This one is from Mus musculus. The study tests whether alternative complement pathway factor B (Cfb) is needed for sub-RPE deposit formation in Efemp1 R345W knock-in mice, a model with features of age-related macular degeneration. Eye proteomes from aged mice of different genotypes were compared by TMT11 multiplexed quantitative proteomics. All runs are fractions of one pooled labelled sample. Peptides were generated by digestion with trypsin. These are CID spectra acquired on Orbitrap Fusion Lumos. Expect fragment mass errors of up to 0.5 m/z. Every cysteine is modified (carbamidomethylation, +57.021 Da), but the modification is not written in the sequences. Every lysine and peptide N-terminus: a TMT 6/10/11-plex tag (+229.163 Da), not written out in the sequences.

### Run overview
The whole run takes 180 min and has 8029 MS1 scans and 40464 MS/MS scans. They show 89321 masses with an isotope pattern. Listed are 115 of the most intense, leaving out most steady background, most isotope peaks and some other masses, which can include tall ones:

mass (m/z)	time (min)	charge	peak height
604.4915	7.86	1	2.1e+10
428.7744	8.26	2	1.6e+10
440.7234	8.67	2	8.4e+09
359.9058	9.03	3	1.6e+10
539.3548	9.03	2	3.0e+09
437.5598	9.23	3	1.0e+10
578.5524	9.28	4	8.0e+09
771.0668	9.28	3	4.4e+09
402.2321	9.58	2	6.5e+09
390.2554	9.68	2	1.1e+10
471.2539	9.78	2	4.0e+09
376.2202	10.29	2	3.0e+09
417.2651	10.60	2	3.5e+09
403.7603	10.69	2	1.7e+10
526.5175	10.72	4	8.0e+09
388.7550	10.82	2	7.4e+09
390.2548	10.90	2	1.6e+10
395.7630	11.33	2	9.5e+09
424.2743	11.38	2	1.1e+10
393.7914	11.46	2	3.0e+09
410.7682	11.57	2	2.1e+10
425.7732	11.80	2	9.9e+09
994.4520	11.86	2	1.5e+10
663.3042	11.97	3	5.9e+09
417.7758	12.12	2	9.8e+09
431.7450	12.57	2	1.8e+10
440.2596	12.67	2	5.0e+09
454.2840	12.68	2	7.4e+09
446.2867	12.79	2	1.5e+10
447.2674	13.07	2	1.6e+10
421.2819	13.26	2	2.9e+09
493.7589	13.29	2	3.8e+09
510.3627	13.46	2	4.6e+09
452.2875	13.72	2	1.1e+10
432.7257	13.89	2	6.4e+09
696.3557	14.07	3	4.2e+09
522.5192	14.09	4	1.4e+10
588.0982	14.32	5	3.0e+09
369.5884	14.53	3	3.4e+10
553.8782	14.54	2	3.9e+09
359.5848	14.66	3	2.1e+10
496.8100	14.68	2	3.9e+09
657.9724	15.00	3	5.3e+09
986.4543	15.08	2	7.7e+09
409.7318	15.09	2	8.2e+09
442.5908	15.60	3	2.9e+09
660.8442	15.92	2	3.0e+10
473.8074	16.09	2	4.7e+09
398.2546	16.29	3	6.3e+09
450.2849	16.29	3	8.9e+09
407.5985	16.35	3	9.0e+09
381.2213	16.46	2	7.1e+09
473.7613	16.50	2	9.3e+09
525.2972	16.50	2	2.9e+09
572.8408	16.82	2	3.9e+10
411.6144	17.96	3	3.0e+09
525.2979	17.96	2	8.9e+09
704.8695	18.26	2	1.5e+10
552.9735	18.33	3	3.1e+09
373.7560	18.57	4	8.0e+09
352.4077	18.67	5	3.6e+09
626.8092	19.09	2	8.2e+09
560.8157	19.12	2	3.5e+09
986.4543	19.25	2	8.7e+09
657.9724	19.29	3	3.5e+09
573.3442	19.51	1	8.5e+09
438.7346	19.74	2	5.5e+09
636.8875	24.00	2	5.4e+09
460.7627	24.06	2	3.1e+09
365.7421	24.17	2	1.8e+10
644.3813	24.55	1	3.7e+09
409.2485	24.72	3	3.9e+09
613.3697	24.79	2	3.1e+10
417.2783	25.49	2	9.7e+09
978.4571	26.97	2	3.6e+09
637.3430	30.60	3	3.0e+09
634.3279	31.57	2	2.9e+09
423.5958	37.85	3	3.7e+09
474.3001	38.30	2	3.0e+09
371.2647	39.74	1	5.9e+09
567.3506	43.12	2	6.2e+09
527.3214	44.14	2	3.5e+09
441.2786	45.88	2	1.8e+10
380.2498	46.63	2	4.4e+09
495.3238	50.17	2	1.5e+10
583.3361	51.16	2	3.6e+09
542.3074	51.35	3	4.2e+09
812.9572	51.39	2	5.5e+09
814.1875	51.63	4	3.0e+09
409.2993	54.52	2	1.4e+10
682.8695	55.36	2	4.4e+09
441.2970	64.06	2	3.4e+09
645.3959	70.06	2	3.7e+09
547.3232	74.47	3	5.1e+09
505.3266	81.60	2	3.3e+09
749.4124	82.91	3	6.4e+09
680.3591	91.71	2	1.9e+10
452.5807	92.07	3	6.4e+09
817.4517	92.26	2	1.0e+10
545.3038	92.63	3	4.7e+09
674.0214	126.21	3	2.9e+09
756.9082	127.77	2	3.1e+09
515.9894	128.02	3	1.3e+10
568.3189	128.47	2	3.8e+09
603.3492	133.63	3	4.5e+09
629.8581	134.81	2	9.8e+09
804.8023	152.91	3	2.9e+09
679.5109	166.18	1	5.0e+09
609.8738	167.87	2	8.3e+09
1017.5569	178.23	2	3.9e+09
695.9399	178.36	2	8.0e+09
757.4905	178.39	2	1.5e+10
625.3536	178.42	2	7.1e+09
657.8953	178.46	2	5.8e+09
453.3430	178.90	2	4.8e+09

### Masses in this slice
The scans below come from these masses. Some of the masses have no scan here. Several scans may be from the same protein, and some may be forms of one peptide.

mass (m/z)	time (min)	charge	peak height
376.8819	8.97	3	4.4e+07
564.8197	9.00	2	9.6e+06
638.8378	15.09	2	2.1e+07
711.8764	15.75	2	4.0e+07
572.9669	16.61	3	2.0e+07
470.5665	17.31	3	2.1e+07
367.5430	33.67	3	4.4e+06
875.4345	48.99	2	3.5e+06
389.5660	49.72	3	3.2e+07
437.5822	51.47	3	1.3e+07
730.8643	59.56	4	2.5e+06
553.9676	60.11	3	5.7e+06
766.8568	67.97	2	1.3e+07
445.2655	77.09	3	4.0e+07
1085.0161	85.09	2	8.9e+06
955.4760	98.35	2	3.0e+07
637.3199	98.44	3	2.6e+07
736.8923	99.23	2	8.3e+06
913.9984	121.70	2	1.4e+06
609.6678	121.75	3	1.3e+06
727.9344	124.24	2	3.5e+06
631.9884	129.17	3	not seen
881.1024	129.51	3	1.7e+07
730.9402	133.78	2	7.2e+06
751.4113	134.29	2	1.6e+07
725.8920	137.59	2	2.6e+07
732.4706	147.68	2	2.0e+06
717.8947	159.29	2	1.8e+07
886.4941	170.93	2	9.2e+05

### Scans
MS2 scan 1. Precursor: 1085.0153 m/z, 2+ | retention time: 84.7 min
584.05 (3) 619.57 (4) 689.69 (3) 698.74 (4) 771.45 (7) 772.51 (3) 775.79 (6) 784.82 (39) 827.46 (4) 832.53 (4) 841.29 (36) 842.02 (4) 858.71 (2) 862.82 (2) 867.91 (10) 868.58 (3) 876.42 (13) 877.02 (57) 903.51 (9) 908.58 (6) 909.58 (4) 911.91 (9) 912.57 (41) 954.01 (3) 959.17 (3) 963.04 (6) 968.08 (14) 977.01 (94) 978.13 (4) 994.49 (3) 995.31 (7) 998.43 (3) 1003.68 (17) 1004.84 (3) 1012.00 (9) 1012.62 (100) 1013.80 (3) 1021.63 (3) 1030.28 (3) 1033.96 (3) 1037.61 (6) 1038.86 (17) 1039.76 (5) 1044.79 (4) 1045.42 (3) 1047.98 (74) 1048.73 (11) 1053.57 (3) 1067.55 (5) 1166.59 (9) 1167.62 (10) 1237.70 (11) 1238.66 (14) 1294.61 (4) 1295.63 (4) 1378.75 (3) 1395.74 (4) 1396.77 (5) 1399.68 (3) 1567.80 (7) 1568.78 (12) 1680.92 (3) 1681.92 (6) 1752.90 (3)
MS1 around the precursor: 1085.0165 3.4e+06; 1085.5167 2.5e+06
Proposed sequence: LQNGEHEEAGTGDLAAEAAG
Estimated confidence: 0.99
Source protein: Guanylyl cyclase-activating protein 1 (Guca1a, P43081)
Fragment annotation: 1047.98 = b19^2+; 784.82 = b13^2+; 841.29 = b14^2+ or y18-H2O^2+; 1003.68 = y12; 876.42 = b15^2+; 1237.70 = b9; 911.91 = b16^2+; 1012.00 = b18^2+; 1166.59 = b8; 771.45 = b5; 1567.80 = b13; 1037.61 = b7; 908.58 = b6; 1295.63 = b10 isotope; 1294.61 = b10; 909.58 = b6 isotope; 1395.74 = b11; 1004.84 = y12 isotope; 772.51 = b5 isotope; 1680.92 = b14; 1378.75 = b11-NH3

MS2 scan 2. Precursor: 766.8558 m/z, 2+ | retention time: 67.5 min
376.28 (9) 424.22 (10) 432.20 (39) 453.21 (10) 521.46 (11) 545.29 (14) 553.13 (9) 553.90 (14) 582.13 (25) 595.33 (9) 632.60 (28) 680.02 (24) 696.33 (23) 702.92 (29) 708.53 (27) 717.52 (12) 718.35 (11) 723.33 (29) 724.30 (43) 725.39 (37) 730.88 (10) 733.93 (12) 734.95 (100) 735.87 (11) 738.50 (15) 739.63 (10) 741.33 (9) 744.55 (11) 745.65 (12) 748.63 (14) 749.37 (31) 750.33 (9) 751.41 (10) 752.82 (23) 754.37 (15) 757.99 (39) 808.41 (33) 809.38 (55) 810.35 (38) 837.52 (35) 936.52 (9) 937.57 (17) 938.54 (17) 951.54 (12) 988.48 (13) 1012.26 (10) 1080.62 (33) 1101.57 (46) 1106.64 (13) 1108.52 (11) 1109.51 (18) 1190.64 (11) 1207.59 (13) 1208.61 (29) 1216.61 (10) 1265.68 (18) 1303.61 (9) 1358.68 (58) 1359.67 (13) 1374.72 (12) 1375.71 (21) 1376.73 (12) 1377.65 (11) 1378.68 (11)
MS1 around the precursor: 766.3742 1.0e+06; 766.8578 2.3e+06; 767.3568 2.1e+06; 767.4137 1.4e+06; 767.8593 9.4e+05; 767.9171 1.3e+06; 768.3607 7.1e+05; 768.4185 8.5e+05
Proposed sequence: SDLYENEYDR
Estimated confidence: 0.99
Source protein: Protein SON (Son, Q9QX47)
Fragment annotation: 1358.68 = b9; 1101.57 = y8; 757.99 = precursor-H2O^2+; 432.20 = b2; 837.52 = b5; 1080.62 = b7; 808.41 = y6-NH3; 708.53 = b4; 696.33 = y5; 545.29 = b3; 988.48 = y7; 1359.67 = b9 isotope; 951.54 = b6; 453.21 = y3; 1216.61 = y9

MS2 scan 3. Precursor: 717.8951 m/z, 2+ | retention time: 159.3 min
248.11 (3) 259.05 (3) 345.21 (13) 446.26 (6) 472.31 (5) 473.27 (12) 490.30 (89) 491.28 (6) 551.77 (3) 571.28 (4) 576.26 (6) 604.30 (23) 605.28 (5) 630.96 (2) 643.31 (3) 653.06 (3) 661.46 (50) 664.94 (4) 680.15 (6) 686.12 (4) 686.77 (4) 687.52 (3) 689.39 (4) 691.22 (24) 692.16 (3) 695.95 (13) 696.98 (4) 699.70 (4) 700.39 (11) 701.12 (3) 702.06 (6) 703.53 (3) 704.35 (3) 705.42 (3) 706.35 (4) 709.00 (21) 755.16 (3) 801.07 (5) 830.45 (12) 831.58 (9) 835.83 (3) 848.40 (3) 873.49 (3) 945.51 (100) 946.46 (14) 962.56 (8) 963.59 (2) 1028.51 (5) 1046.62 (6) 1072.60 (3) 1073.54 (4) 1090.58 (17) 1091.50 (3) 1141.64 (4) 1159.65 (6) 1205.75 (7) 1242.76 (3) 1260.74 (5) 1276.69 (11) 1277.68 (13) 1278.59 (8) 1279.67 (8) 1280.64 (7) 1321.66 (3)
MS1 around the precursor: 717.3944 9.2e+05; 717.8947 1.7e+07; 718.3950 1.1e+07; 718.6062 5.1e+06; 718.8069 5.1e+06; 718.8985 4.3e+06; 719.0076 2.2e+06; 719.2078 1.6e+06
Proposed sequence: DQMLLDTLTR
Estimated confidence: 0.99
Source protein: Guanylyl cyclase-activating protein 1 (Guca1a, P43081)
Fragment annotation: 945.51 = b6; 490.30 = y4; 604.30 = b3; 709.00 = precursor-H2O^2+; 1090.58 = y9; 946.46 = b6 isotope; 345.21 = b1; 830.45 = b5; 473.27 = b2; 700.39 = b4-NH3; 962.56 = y8; 1046.62 = b7; 491.28 = y4 isotope; 1159.65 = b8; 576.26 = a3; 1260.74 = b9; 472.31 = y4-H2O; 1028.51 = b7-H2O; 1073.54 = y9-NH3; 689.39 = a4; 1141.64 = b8-H2O; 1091.50 = y9 isotope; 1072.60 = y9-H2O; 1242.76 = b9-H2O; 963.59 = y8 isotope

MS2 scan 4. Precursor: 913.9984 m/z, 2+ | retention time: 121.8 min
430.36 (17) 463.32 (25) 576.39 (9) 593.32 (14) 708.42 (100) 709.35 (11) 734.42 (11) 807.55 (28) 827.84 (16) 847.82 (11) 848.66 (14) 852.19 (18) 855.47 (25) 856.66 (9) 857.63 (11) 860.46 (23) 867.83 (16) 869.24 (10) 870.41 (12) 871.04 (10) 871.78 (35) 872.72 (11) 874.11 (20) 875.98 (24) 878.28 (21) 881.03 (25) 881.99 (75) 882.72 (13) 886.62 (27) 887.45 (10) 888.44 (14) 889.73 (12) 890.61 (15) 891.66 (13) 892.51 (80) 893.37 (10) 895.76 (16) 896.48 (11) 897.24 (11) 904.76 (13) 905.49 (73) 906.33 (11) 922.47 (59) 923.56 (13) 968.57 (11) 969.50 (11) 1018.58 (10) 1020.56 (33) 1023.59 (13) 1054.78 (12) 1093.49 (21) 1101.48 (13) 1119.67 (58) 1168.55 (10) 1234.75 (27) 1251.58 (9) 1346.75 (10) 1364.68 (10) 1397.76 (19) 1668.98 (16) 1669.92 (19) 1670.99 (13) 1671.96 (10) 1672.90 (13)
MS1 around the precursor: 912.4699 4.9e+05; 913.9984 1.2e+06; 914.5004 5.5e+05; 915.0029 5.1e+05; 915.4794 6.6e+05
Proposed sequence: SLYDVDGNGTISK
Estimated confidence: 0.99
Source protein: Recoverin (Rcvrn, P34057)
Fragment annotation: 708.42 = b4; 922.47 = b6; 1119.67 = y9; 1020.56 = y8; 807.55 = b5; 1234.75 = y10; 463.32 = y2; 1093.49 = b8; 1397.76 = y11; 430.36 = b2; 593.32 = b3; 848.66 = y6; 923.56 = b6 isotope; 709.35 = b4 isotope; 734.42 = y5; 1364.68 = b11; 1346.75 = b11-H2O; 1251.58 = b10; 576.39 = y3

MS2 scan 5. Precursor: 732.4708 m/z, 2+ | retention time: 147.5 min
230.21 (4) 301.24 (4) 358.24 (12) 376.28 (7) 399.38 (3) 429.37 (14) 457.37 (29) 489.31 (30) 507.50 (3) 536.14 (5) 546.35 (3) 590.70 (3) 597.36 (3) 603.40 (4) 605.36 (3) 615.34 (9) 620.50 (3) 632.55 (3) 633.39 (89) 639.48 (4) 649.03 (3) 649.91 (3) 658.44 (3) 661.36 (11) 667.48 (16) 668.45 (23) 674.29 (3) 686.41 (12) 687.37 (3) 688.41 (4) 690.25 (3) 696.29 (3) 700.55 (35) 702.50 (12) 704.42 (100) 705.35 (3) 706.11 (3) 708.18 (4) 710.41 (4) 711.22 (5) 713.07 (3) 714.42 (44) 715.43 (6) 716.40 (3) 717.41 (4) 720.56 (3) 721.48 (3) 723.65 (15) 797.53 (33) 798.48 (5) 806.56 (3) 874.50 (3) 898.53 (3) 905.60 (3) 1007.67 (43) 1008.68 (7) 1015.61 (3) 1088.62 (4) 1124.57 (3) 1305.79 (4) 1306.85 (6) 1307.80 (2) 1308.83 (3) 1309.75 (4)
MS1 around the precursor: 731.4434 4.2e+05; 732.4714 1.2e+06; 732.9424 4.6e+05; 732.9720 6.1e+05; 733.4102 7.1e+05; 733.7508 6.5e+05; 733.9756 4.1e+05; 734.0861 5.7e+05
Proposed sequence: AGVPLPPNLK
Estimated confidence: 0.99
Source protein: Protein SON (Son, Q9QX47)
Fragment annotation: 1007.67 = y7; 700.55 = y4; 797.53 = y5; 489.31 = y2; 457.37 = b3; 667.48 = b5; 723.65 = precursor-H2O^2+; 429.37 = a3; 358.24 = b2; 1008.68 = y7 isotope; 376.28 = y1; 798.48 = y5 isotope; 639.48 = a5; 301.24 = b1; 603.40 = y3; 399.38 = y5^2+

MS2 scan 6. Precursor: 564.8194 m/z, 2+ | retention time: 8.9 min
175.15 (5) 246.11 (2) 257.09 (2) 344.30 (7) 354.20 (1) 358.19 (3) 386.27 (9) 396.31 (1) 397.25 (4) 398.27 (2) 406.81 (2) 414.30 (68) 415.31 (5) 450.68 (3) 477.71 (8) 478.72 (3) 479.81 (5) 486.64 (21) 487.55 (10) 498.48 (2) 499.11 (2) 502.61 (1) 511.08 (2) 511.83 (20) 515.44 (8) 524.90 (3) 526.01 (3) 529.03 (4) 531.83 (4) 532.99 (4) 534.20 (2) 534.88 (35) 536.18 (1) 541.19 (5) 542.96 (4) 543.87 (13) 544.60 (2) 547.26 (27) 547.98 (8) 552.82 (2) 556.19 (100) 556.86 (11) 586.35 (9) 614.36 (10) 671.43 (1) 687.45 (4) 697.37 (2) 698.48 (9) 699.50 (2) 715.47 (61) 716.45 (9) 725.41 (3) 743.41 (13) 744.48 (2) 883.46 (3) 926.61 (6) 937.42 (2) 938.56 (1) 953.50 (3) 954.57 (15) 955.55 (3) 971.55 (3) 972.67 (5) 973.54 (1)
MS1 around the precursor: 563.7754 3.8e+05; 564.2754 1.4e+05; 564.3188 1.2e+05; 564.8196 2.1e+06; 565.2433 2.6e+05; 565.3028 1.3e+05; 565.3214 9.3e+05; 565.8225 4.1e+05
Proposed sequence: REAEPAAR
Estimated confidence: 0.99
Source protein: Ubiquitin carboxyl-terminal hydrolase 39 (Usp39, Q3TIX9)
Fragment annotation: 556.19 = precursor-H2O^2+; 414.30 = y4; 715.47 = b4; 954.57 = b7; 743.41 = y7; 614.36 = y6; 386.27 = b1; 716.45 = b4 isotope; 586.35 = b3; 698.48 = b4-NH3; 515.44 = b2; 926.61 = a7; 175.15 = y1; 415.31 = y4 isotope; 397.25 = y4-NH3; 687.45 = a4; 883.46 = b6; 955.55 = b7 isotope; 725.41 = y7-H2O; 246.11 = y2; 744.48 = y7 isotope; 699.50 = b4-NH3 isotope; 697.37 = b4-H2O

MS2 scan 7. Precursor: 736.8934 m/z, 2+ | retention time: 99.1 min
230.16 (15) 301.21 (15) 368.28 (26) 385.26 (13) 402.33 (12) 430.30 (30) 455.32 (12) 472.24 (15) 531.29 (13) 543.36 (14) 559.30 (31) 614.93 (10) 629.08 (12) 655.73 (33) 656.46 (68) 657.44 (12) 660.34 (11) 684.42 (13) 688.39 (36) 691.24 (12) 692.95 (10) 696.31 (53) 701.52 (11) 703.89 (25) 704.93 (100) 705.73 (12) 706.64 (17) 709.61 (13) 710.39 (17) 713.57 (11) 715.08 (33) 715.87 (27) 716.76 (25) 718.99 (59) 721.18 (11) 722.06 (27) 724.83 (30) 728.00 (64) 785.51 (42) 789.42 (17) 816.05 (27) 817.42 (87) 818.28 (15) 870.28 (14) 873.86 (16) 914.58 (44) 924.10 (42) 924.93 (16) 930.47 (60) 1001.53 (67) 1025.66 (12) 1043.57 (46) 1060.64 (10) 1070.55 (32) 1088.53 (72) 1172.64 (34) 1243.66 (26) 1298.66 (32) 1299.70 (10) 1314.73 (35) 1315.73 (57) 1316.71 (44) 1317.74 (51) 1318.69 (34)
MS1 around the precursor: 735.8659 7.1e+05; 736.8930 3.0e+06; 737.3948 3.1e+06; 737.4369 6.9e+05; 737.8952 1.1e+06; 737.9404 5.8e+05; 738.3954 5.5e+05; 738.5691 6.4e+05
Proposed sequence: AEEEELASPLR
Estimated confidence: 0.99
Source protein: Latent-transforming growth factor beta-binding protein 2 (Ltbp2, O08999)
Fragment annotation: 817.42 = b5; 1088.53 = b8; 656.46 = y6; 1001.53 = b7; 728.00 = precursor-H2O^2+; 930.47 = b6; 1043.57 = y9; 914.58 = y8; 785.51 = y7; 688.39 = b4; 1172.64 = y10; 1298.66 = b10; 1070.55 = b8-H2O; 559.30 = b3; 430.30 = b2; 368.28 = y3-NH3; 789.42 = a5; 301.21 = b1; 818.28 = b5 isotope; 472.24 = y4; 543.36 = y5; 531.29 = a3; 385.26 = y3; 657.44 = y6 isotope; 455.32 = y4-NH3; 1025.66 = y9-H2O; 402.33 = a2; 660.34 = a4; 1299.70 = b10 isotope

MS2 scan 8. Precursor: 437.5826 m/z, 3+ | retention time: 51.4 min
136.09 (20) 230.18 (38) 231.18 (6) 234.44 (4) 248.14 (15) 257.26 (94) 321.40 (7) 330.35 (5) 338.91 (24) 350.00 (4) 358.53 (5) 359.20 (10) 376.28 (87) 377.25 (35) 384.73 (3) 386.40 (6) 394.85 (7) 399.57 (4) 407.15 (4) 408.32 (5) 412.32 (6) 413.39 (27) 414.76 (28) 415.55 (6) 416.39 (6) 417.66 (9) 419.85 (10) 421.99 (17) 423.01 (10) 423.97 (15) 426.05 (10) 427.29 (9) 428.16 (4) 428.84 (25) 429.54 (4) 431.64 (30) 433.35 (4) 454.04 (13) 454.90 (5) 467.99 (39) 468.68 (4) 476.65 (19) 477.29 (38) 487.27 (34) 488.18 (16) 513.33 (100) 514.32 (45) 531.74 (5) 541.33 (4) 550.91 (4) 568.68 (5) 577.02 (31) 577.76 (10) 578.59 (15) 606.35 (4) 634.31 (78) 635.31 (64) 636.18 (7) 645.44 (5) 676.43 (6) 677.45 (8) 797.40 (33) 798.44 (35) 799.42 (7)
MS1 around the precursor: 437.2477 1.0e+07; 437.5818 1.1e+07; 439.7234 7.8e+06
Proposed sequence: not identified

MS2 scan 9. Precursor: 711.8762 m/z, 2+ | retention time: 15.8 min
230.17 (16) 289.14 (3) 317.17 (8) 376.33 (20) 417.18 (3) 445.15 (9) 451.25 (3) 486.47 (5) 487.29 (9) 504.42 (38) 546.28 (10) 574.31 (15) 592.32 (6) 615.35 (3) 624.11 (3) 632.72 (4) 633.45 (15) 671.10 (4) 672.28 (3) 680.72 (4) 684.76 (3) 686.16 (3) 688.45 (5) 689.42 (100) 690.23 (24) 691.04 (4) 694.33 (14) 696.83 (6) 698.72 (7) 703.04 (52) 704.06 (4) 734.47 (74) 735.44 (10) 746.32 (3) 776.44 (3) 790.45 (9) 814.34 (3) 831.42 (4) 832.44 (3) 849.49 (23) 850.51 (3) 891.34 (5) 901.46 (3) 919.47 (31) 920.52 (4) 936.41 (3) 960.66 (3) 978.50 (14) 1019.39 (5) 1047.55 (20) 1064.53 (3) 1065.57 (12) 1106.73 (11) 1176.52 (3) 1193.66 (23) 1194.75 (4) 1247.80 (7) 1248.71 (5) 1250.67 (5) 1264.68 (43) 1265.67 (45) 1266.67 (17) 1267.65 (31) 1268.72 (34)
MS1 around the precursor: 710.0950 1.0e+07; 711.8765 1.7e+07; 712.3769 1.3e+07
Proposed sequence: SQEDTEQK
Estimated confidence: 0.99
Source protein: DNA replication licensing factor MCM3 (Mcm3, P25206)
Fragment annotation: 689.42 = b4; 734.47 = y4; 703.04 = precursor-H2O^2+; 504.42 = y2; 919.47 = b6; 690.23 = b4 isotope; 849.49 = y5; 1047.55 = b7; 376.33 = y1; 574.31 = b3; 633.45 = y3; 978.50 = y6; 1106.73 = y7; 546.28 = a3; 735.44 = y4 isotope; 487.29 = y2-NH3; 790.45 = b5; 445.15 = b2; 317.17 = b1; 486.47 = y2-H2O; 920.52 = b6 isotope; 831.42 = y5-H2O; 850.51 = y5 isotope; 901.46 = b6-H2O; 960.66 = y6-H2O; 615.35 = y3-H2O

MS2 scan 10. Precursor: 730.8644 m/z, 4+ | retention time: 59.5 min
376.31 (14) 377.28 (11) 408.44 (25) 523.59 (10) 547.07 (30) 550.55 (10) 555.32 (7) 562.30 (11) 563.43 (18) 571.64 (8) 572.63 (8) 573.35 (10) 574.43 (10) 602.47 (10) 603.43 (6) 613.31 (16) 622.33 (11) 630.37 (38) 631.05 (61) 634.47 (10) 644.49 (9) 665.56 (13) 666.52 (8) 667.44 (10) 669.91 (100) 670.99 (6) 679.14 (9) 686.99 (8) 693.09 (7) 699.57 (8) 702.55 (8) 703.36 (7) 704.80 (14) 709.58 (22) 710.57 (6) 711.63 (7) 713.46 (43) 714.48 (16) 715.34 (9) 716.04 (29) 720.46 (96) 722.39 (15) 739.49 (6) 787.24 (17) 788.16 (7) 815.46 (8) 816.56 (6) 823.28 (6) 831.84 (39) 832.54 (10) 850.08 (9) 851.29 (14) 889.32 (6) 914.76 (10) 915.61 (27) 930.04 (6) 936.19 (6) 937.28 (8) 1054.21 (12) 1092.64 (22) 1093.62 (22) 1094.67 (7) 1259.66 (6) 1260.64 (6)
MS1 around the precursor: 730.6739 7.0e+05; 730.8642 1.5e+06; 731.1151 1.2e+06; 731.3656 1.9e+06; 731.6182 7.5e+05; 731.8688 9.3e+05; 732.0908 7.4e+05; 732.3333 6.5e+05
Proposed sequence: REGAGDTEVDPSEQQPQQHNLSLR
Estimated confidence: 0.99
Source protein: Death-inducer obliterator 1 (Dido1, Q8C9B9)
Fragment annotation: 713.46 = b12-H2O^2+; 831.84 = y14^2+; 630.37 = b10^2+; 547.07 = y9^2+; 408.44 = b6^2+; 1092.64 = y9; 722.39 = b12^2+ or y6-NH3; 851.29 = b14^2+; 602.47 = y5; 523.59 = b8^2+; 679.14 = b11^2+; 815.46 = b6; 555.32 = b3-NH3; 1259.66 = b10; 1260.64 = b10 isotope; 889.32 = y15^2+

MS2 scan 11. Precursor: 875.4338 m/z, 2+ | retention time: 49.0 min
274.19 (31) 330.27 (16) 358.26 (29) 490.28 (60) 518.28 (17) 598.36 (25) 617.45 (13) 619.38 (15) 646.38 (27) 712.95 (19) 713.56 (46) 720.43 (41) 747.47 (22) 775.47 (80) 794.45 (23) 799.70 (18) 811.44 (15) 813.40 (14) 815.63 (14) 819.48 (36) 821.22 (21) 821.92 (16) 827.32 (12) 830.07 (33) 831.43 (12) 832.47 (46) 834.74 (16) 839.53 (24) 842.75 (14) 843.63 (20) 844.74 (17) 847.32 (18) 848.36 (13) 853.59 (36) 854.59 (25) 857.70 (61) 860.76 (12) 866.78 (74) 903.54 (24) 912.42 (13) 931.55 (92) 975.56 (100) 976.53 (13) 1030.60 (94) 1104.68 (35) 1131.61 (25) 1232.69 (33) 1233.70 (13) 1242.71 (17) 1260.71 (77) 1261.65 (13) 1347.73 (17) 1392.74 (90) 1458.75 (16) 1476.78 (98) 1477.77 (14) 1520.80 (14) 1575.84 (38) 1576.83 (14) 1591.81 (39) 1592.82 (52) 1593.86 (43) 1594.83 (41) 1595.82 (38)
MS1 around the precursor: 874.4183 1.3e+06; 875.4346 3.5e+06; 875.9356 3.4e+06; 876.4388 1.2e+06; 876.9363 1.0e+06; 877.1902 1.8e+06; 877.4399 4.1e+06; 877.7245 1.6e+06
Proposed sequence: QCQEGVVTESEVR
Estimated confidence: 0.99
Source protein: BMP-binding endothelial regulator protein (Bmper, Q8CJ69)
Fragment annotation: 975.56 = y9; 1476.78 = b11; 1030.60 = b7; 931.55 = b6; 1392.74 = y12; 775.47 = b4; 1260.71 = b9; 866.78 = precursor-H2O^2+; 490.28 = y4 or a2; 832.47 = b5; 720.43 = y6; 1575.84 = b12; 819.48 = y7; 1104.68 = y10; 1232.69 = y11; 274.19 = y2; 358.26 = b1; 646.38 = b3; 1131.61 = b8; 903.54 = a6; 747.47 = a4; 518.28 = b2; 1347.73 = b10; 1242.71 = b9-H2O; 330.27 = a1; 1458.75 = b11-H2O; 619.38 = y5; 1477.77 = b11 isotope; 1576.83 = b12 isotope; 976.53 = y9 isotope; 1233.70 = y11 isotope; 1261.65 = b9 isotope

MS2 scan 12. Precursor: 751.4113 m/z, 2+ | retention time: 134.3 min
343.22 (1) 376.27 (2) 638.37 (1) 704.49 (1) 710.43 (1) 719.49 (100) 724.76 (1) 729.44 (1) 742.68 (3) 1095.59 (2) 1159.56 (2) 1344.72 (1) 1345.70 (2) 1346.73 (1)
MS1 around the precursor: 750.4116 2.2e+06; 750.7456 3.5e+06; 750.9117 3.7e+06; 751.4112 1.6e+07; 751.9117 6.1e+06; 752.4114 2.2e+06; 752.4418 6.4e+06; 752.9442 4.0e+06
Proposed sequence: LTMEFM[+15.9949]QK
Estimated confidence: 0.85
Not ruled out: LTM[+15.9949]EFMQK 0.05
Source protein: Interferon-induced protein with tetratricopeptide repeats 3 (Ifit3, Q64345)
Fragment annotation under the best match: 742.68 = precursor-H2O^2+; 376.27 = y1; 343.22 = b1

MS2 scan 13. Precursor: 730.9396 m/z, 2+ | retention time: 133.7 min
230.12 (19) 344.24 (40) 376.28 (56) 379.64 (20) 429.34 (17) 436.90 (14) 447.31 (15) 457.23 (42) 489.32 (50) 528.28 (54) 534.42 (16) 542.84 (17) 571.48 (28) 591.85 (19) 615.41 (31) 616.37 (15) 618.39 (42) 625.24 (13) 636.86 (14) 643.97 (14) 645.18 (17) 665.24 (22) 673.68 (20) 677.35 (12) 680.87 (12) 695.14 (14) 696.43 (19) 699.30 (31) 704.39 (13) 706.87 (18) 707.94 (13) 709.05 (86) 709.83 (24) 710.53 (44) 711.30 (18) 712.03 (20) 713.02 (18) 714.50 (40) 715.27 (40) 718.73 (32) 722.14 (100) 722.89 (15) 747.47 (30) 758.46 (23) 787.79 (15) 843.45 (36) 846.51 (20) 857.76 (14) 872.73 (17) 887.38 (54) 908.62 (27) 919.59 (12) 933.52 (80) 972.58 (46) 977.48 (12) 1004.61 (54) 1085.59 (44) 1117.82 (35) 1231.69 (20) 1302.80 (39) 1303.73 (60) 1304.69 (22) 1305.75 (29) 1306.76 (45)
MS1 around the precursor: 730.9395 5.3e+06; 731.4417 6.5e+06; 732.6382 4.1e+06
Proposed sequence: NLASVEELK
Estimated confidence: 0.99
Source protein: Pyruvate dehydrogenase E1 component subunit alpha, somatic form, mitochondrial (Pdha1, P35486)
Fragment annotation: 722.14 = precursor-H2O^2+; 933.52 = y6; 376.28 = y1; 1004.61 = y7; 528.28 = b3; 489.32 = y2; 972.58 = b7; 1085.59 = b8; 457.23 = b2; 618.39 = y3; 344.24 = b1; 714.50 = b5; 843.45 = b6; 1117.82 = y8; 615.41 = b4; 747.47 = y4; 846.51 = y5; 696.43 = b5-H2O; 429.34 = a2; 616.37 = b4 isotope

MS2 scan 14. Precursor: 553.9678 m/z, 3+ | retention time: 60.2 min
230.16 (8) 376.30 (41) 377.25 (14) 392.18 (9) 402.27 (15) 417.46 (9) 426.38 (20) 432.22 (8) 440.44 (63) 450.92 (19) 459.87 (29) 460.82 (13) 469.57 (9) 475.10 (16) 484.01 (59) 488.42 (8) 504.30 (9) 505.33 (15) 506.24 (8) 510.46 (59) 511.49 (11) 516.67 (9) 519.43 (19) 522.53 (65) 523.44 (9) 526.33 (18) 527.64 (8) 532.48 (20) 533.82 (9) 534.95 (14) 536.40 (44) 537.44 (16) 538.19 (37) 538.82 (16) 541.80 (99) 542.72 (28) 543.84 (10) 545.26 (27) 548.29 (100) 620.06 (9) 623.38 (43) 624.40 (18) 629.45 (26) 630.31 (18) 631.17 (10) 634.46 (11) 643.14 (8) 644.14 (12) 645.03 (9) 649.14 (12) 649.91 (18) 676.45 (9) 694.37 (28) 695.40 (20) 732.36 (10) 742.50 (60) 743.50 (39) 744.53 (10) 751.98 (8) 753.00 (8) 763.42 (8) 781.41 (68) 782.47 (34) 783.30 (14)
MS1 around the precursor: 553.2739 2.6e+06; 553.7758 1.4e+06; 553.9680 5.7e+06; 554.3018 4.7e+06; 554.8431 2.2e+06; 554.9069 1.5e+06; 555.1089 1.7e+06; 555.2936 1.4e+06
Proposed sequence: GDLNIHSASCK
Estimated confidence: 0.99
Source protein: Chitinase-like protein 3 (Chil3, O35744)
Fragment annotation: 548.29 = precursor-H2O^3+; 781.41 = y5; 440.44 = b6^2+; 742.50 = b5; 484.01 = b7^2+; 510.46 = b8-H2O^2+; 536.40 = y2; 623.38 = y3; 376.30 = y1; 782.47 = y5 isotope; 459.87 = y6^2+; 694.37 = y4; 629.45 = b4; 519.43 = b8^2+; 624.40 = y3 isotope; 537.44 = y2 isotope; 402.27 = b2; 377.25 = y1 isotope; 643.14 = b10^2+; 763.42 = y5-H2O

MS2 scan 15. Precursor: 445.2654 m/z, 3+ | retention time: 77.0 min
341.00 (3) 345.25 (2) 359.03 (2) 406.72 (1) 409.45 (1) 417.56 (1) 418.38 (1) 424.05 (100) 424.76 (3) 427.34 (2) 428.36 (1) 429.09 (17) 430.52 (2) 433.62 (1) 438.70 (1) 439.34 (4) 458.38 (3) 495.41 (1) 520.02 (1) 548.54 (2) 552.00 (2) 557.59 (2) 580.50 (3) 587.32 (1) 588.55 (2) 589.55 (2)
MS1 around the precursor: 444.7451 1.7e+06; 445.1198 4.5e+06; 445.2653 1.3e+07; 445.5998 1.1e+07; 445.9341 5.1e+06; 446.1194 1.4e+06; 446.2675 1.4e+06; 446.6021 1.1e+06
Proposed sequence: RLM[+15.9949]TEILGR
Estimated confidence: 0.90
Source protein: Cleavage and polyadenylation specificity factor subunit 5 (Nudt21, Q9CQF3)
Fragment annotation: 458.38 = y4; 580.50 = b8^2+; 552.00 = b7^2+; 345.25 = y3

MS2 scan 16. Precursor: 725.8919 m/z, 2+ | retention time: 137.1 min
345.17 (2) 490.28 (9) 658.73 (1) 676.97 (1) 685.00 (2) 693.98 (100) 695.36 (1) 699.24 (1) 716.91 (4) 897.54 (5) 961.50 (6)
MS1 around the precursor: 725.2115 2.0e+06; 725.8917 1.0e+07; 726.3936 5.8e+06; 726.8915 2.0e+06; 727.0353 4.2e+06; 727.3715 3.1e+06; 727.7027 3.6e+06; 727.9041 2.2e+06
Proposed sequence: DQM[+15.9949]LLDTLTR
Estimated confidence: 0.60
Source protein: Guanylyl cyclase-activating protein 1 (Guca1a, P43081), if the peptide is right
Fragment annotation: 490.28 = y4; 716.91 = precursor-H2O^2+; 345.17 = b1

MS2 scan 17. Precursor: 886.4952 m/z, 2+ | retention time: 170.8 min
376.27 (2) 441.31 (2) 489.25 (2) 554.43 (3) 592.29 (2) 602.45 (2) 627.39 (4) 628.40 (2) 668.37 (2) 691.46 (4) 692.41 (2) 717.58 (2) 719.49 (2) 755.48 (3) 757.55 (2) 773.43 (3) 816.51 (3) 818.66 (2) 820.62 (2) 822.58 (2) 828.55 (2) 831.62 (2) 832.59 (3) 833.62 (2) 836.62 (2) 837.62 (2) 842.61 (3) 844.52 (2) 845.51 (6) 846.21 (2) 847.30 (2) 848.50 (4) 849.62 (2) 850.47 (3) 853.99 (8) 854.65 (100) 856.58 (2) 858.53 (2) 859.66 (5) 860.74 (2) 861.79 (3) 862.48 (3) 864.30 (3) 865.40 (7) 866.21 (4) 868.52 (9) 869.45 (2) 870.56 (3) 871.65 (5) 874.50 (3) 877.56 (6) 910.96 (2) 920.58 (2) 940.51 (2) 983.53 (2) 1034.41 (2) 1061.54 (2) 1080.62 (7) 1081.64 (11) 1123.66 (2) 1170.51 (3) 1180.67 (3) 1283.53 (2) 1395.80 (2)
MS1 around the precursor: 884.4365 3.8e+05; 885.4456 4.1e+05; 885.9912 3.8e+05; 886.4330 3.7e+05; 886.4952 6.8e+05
Proposed sequence: none found

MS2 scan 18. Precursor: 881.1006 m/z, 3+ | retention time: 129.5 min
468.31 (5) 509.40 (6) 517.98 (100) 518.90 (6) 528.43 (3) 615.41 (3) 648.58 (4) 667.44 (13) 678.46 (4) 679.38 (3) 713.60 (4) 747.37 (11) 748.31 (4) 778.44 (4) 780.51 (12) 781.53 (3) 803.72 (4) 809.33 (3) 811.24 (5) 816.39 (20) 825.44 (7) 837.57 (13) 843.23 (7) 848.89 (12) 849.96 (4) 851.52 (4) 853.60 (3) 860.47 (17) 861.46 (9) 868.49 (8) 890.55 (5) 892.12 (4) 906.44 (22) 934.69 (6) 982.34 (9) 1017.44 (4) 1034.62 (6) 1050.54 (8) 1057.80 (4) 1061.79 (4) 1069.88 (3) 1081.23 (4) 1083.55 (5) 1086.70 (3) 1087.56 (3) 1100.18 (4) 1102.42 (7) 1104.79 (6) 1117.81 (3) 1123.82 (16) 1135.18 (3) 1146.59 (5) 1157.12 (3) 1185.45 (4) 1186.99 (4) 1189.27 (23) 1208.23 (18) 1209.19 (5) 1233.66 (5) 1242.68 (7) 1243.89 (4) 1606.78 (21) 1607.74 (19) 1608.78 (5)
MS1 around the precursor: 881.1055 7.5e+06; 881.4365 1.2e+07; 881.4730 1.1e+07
Proposed sequence: CEEVIPEEEFDPQNARPVPR at M+1
Estimated confidence: 0.98
Source protein: Latent-transforming growth factor beta-binding protein 2 (Ltbp2, O08999)
Fragment annotation: 517.98 = y9^2+; 1606.78 = b11; 1607.74 = b11 isotope; 860.47 = b5; 747.37 = b4; 861.46 = b5 isotope; 1034.62 = y9; 1233.66 = b19^2+; 468.31 = y4; 748.31 = b4 isotope; 678.46 = y6-NH3; 713.60 = y12^2+; 1061.79 = y18^2+; 1086.70 = b7

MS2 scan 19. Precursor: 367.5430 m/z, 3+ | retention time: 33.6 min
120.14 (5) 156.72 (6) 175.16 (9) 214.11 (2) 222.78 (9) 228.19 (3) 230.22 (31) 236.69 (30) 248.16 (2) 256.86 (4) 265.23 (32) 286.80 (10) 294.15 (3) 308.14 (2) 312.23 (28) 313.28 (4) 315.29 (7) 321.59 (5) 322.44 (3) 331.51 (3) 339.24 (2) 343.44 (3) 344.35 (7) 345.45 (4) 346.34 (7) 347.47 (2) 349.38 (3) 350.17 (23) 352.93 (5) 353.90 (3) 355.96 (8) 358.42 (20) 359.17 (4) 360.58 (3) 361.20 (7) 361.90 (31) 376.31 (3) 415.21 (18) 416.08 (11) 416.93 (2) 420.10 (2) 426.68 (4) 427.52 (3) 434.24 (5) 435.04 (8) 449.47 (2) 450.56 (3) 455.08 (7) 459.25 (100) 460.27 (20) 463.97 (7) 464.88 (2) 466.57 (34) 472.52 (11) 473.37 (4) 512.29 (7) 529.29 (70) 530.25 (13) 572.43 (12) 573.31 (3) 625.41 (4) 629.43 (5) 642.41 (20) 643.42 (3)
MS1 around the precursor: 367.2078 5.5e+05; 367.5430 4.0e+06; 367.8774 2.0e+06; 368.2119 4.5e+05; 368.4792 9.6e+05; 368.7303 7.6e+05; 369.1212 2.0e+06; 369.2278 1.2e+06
Proposed sequence: NQGLFHR
Estimated confidence: 0.99
Source protein: Death-inducer obliterator 1 (Dido1, Q8C9B9)
Fragment annotation: 459.25 = y3; 529.29 = b3; 265.23 = b3^2+; 361.90 = precursor-H2O^3+; 230.22 = y3^2+; 236.69 = b2^2+; 312.23 = y2; 460.27 = y3 isotope; 642.41 = b4; 530.25 = b3 isotope; 572.43 = y4; 286.80 = y4^2+; 175.16 = y1; 512.29 = b3-NH3; 120.14 = imm(F); 629.43 = y5; 294.15 = y2-H2O; 573.31 = y4 isotope; 643.42 = b4 isotope

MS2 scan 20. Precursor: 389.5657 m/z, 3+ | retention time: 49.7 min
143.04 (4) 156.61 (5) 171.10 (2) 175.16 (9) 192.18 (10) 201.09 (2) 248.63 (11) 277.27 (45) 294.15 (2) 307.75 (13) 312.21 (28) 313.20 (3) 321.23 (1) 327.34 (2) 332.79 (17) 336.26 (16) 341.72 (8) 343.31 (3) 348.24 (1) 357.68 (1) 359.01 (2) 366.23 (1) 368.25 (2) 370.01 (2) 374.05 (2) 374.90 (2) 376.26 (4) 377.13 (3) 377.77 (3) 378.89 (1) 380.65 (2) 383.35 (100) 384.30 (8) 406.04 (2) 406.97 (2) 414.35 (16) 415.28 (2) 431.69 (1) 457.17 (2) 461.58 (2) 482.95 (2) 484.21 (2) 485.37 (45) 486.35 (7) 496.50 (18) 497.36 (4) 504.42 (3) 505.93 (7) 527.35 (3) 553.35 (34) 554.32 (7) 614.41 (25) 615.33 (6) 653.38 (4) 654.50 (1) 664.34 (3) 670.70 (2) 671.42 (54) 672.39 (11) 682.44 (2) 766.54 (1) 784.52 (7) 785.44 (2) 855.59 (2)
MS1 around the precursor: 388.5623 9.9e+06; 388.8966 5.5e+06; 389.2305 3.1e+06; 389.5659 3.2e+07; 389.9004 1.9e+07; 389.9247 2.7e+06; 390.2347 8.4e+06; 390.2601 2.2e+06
Proposed sequence: LAAEGLAHR
Estimated confidence: 0.99
Source protein: Protein FAM25A (Fam25a, Q8CF02)
Fragment annotation: 383.35 = y3; 671.42 = b5; 485.37 = b3; 277.27 = y5^2+; 553.35 = y5; 312.21 = y2; 614.41 = b4; 496.50 = y4 or b8^2+; 332.79 = y6-H2O^2+; 414.35 = b2; 336.26 = b5^2+; 307.75 = b4^2+; 672.39 = b5 isotope; 248.63 = y4^2+; 192.18 = y3^2+; 175.16 = y1; 341.72 = y6^2+; 384.30 = y3 isotope; 784.52 = b6; 486.35 = b3 isotope; 554.32 = y5 isotope; 615.33 = b4 isotope; 156.61 = y2^2+; 653.38 = b5-H2O; 343.31 = b1; 664.34 = y6-H2O; 855.59 = b7; 327.34 = b5-H2O^2+; 785.44 = b6 isotope; 415.28 = b2 isotope; 682.44 = y6; 654.50 = b5-H2O isotope

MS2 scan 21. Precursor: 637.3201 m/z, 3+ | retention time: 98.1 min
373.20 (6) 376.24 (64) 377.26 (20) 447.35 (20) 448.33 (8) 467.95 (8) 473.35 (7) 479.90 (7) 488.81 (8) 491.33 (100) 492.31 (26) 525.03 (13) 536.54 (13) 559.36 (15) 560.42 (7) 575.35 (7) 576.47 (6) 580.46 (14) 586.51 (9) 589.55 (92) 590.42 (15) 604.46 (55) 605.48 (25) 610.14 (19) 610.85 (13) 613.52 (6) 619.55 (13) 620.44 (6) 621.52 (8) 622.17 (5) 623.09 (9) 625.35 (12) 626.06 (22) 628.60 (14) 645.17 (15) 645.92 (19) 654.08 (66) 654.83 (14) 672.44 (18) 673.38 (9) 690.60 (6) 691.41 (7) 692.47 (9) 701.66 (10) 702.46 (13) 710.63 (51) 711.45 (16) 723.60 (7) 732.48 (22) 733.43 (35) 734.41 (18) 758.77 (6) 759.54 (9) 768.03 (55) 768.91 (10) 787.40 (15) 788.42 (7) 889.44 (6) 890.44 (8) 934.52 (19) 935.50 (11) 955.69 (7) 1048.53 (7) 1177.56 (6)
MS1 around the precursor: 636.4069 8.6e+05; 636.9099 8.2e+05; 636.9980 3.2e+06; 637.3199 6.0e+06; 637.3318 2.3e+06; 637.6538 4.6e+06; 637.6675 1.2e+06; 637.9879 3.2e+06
Proposed sequence: EAELDM[+15.9949]NEELDK
Estimated confidence: 0.99
Source protein: Platelet-activating factor acetylhydrolase IB subunit beta (Pafah1b1, P63005)
Fragment annotation: 491.33 = y2; 589.55 = b8^2+; 654.08 = b9^2+; 376.24 = y1; 604.46 = y3; 768.03 = b11^2+; 710.63 = b10^2+; 733.43 = y4; 492.31 = y2 isotope; 605.48 = y3 isotope; 377.26 = y1 isotope; 934.52 = b6; 734.41 = y4 isotope; 672.44 = b4; 787.40 = b5; 559.36 = b3; 580.46 = b8-H2O^2+; 610.85 = y8-H2O^2+; 525.03 = b7^2+; 935.50 = b6 isotope; 673.38 = b4 isotope; 488.81 = y6^2+; 467.95 = b6^2+; 479.90 = y6-H2O^2+; 1048.53 = b7; 560.42 = b3 isotope; 473.35 = y2-H2O; 788.42 = b5 isotope; 1177.56 = b8

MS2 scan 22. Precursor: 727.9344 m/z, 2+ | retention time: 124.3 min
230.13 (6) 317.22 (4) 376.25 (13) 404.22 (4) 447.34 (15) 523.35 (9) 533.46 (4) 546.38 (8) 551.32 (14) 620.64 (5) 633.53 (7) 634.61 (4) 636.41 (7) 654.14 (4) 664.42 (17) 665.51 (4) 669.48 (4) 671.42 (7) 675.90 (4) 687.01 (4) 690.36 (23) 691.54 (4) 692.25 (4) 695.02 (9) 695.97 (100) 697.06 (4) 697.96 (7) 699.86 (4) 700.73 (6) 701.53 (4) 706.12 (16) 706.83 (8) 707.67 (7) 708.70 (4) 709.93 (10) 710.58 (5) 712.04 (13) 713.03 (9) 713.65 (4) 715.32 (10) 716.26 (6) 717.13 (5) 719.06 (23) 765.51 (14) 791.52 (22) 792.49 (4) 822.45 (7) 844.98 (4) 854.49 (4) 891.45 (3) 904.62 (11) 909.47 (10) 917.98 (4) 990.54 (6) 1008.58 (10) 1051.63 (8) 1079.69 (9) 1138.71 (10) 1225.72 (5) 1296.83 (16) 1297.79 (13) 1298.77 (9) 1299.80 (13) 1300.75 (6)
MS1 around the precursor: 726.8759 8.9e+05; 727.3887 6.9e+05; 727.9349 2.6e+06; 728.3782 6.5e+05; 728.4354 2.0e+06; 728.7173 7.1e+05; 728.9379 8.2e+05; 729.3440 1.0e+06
Proposed sequence: SSFLTGSVAK
Estimated confidence: 0.99
Source protein: BMP-binding endothelial regulator protein (Bmper, Q8CJ69)
Fragment annotation: 690.36 = y5; 719.06 = precursor-H2O^2+; 791.52 = y6; 664.42 = b4; 447.34 = y2; 551.32 = b3; 765.51 = b5; 376.25 = y1 or a2; 904.62 = y7; 909.47 = b7; 1138.71 = y9; 1008.58 = b8; 1079.69 = b9; 523.35 = a3; 546.38 = y3; 1051.63 = y8; 822.45 = b6; 636.41 = a4; 633.53 = y4; 990.54 = b8-H2O; 317.22 = b1; 533.46 = b3-H2O; 404.22 = b2; 792.49 = y6 isotope; 691.54 = y5 isotope; 665.51 = b4 isotope; 891.45 = b7-H2O

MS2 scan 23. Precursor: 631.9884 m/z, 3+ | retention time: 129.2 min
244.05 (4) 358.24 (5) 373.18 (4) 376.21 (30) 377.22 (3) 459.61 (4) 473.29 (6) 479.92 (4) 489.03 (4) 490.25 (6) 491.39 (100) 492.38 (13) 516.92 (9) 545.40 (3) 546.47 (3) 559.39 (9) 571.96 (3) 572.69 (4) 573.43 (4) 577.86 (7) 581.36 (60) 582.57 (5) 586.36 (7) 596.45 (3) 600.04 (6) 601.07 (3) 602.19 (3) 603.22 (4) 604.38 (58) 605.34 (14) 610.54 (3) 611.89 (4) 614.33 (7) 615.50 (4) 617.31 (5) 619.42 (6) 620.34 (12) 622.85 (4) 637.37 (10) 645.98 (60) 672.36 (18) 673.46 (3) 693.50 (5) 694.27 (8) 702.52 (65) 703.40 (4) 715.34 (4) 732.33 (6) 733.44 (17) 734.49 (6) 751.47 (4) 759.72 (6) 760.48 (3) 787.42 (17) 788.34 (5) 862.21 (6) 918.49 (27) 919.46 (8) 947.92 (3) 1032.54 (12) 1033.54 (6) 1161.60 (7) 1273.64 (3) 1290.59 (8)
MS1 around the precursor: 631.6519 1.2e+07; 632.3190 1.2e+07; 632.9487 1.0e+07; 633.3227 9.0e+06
Relative to scan 21, the neutral mass is about 16.00 Da lighter. The peaks in common include that scan's b3, b4, b5, y1, y2, y3, y4 and y6^2+. Moved by the same mass, divided by the ion's charge: scan 21's b6 to 918.49, b7 to 1032.54, b7^2+ to 516.92, b8 to 1161.60, b8^2+ to 581.36.
Proposed sequence: EAELDMNEELDK
Estimated confidence: 0.99
Source protein: Platelet-activating factor acetylhydrolase IB subunit beta (Pafah1b1, P63005)
Fragment annotation: 491.39 = y2; 702.52 = b10^2+; 645.98 = b9^2+; 581.36 = b8^2+; 604.38 = y3; 376.21 = y1; 918.49 = b6; 672.36 = b4; 733.44 = y4; 787.42 = b5; 605.34 = y3 isotope; 492.38 = y2 isotope; 1032.54 = b7; 516.92 = b7^2+; 559.39 = b3; 919.46 = b6 isotope; 1290.59 = b9; 1161.60 = b8; 586.36 = y3-H2O; 1033.54 = b7 isotope; 734.49 = y4 isotope; 473.29 = y2-H2O; 788.34 = b5 isotope; 489.03 = y6^2+; 611.89 = y8^2+; 377.22 = y1 isotope; 673.46 = b4 isotope

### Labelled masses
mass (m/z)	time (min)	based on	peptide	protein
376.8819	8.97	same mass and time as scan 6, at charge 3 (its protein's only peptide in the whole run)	REAEPAAR	Usp39 (rests on one peptide)
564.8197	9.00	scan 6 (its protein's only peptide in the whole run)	REAEPAAR	Usp39 (rests on one peptide)
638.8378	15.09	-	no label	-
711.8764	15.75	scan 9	SQEDTEQK	Mcm3
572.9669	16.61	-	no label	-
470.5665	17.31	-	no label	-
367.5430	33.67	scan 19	NQGLFHR	Dido1
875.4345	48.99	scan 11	QCQEGVVTESEVR	Bmper
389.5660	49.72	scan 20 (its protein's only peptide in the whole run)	LAAEGLAHR	Fam25a (rests on one peptide)
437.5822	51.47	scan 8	no label	-
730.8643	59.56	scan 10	REGAGDTEVDPSEQQPQQHNLSLR	Dido1
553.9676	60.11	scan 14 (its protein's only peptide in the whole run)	GDLNIHSASCK	Chil3 (rests on one peptide)
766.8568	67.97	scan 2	SDLYENEYDR	Son
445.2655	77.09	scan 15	RLM[+15.9949]TEILGR	Nudt21
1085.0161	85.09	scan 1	LQNGEHEEAGTGDLAAEAAG	Guca1a
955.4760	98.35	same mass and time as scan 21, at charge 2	EAELDM[+15.9949]NEELDK	Pafah1b1
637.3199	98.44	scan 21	EAELDM[+15.9949]NEELDK	Pafah1b1
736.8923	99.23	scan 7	AEEEELASPLR	Ltbp2
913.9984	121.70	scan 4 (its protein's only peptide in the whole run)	SLYDVDGNGTISK	Rcvrn (rests on one peptide)
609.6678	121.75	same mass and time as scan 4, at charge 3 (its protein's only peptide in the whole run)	SLYDVDGNGTISK	Rcvrn (rests on one peptide)
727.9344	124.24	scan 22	SSFLTGSVAK	Bmper
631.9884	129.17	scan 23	EAELDMNEELDK	Pafah1b1
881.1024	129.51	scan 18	CEEVIPEEEFDPQNARPVPR at M+1	Ltbp2
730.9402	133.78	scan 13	NLASVEELK	Pdha1
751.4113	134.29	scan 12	LTMEFM[+15.9949]QK (site uncertain)	Ifit3
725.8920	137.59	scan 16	DQM[+15.9949]LLDTLTR (uncertain)	Guca1a, if the peptide is right
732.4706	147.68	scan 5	AGVPLPPNLK	Son
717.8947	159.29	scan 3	DQMLLDTLTR	Guca1a
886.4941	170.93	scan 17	no label	-

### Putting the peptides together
- Scans 1 and 3: 2 peptides of Guanylyl cyclase-activating protein 1 (Guca1a, P43081). These scans cover residues 163-172 and 183-202 of its 202 residues. Scan 16 may belong here too.
- Scans 2 and 5: 2 peptides of Protein SON (Son, Q9QX47). These scans cover residues 1550-1559 and 2091-2100 of its 2444 residues.
- Scans 7 and 18: 2 peptides of Latent-transforming growth factor beta-binding protein 2 (Ltbp2, O08999). These scans cover residues 212-231 and 731-741 of its 1813 residues.
- Scans 10 and 19: 2 peptides of Death-inducer obliterator 1 (Dido1, Q8C9B9). These scans cover residues 37-60 and 734-740 of its 2256 residues.
- Scans 11 and 22: 2 peptides of BMP-binding endothelial regulator protein (Bmper, Q8CJ69). These scans cover residues 40-49 and 132-144 of its 685 residues.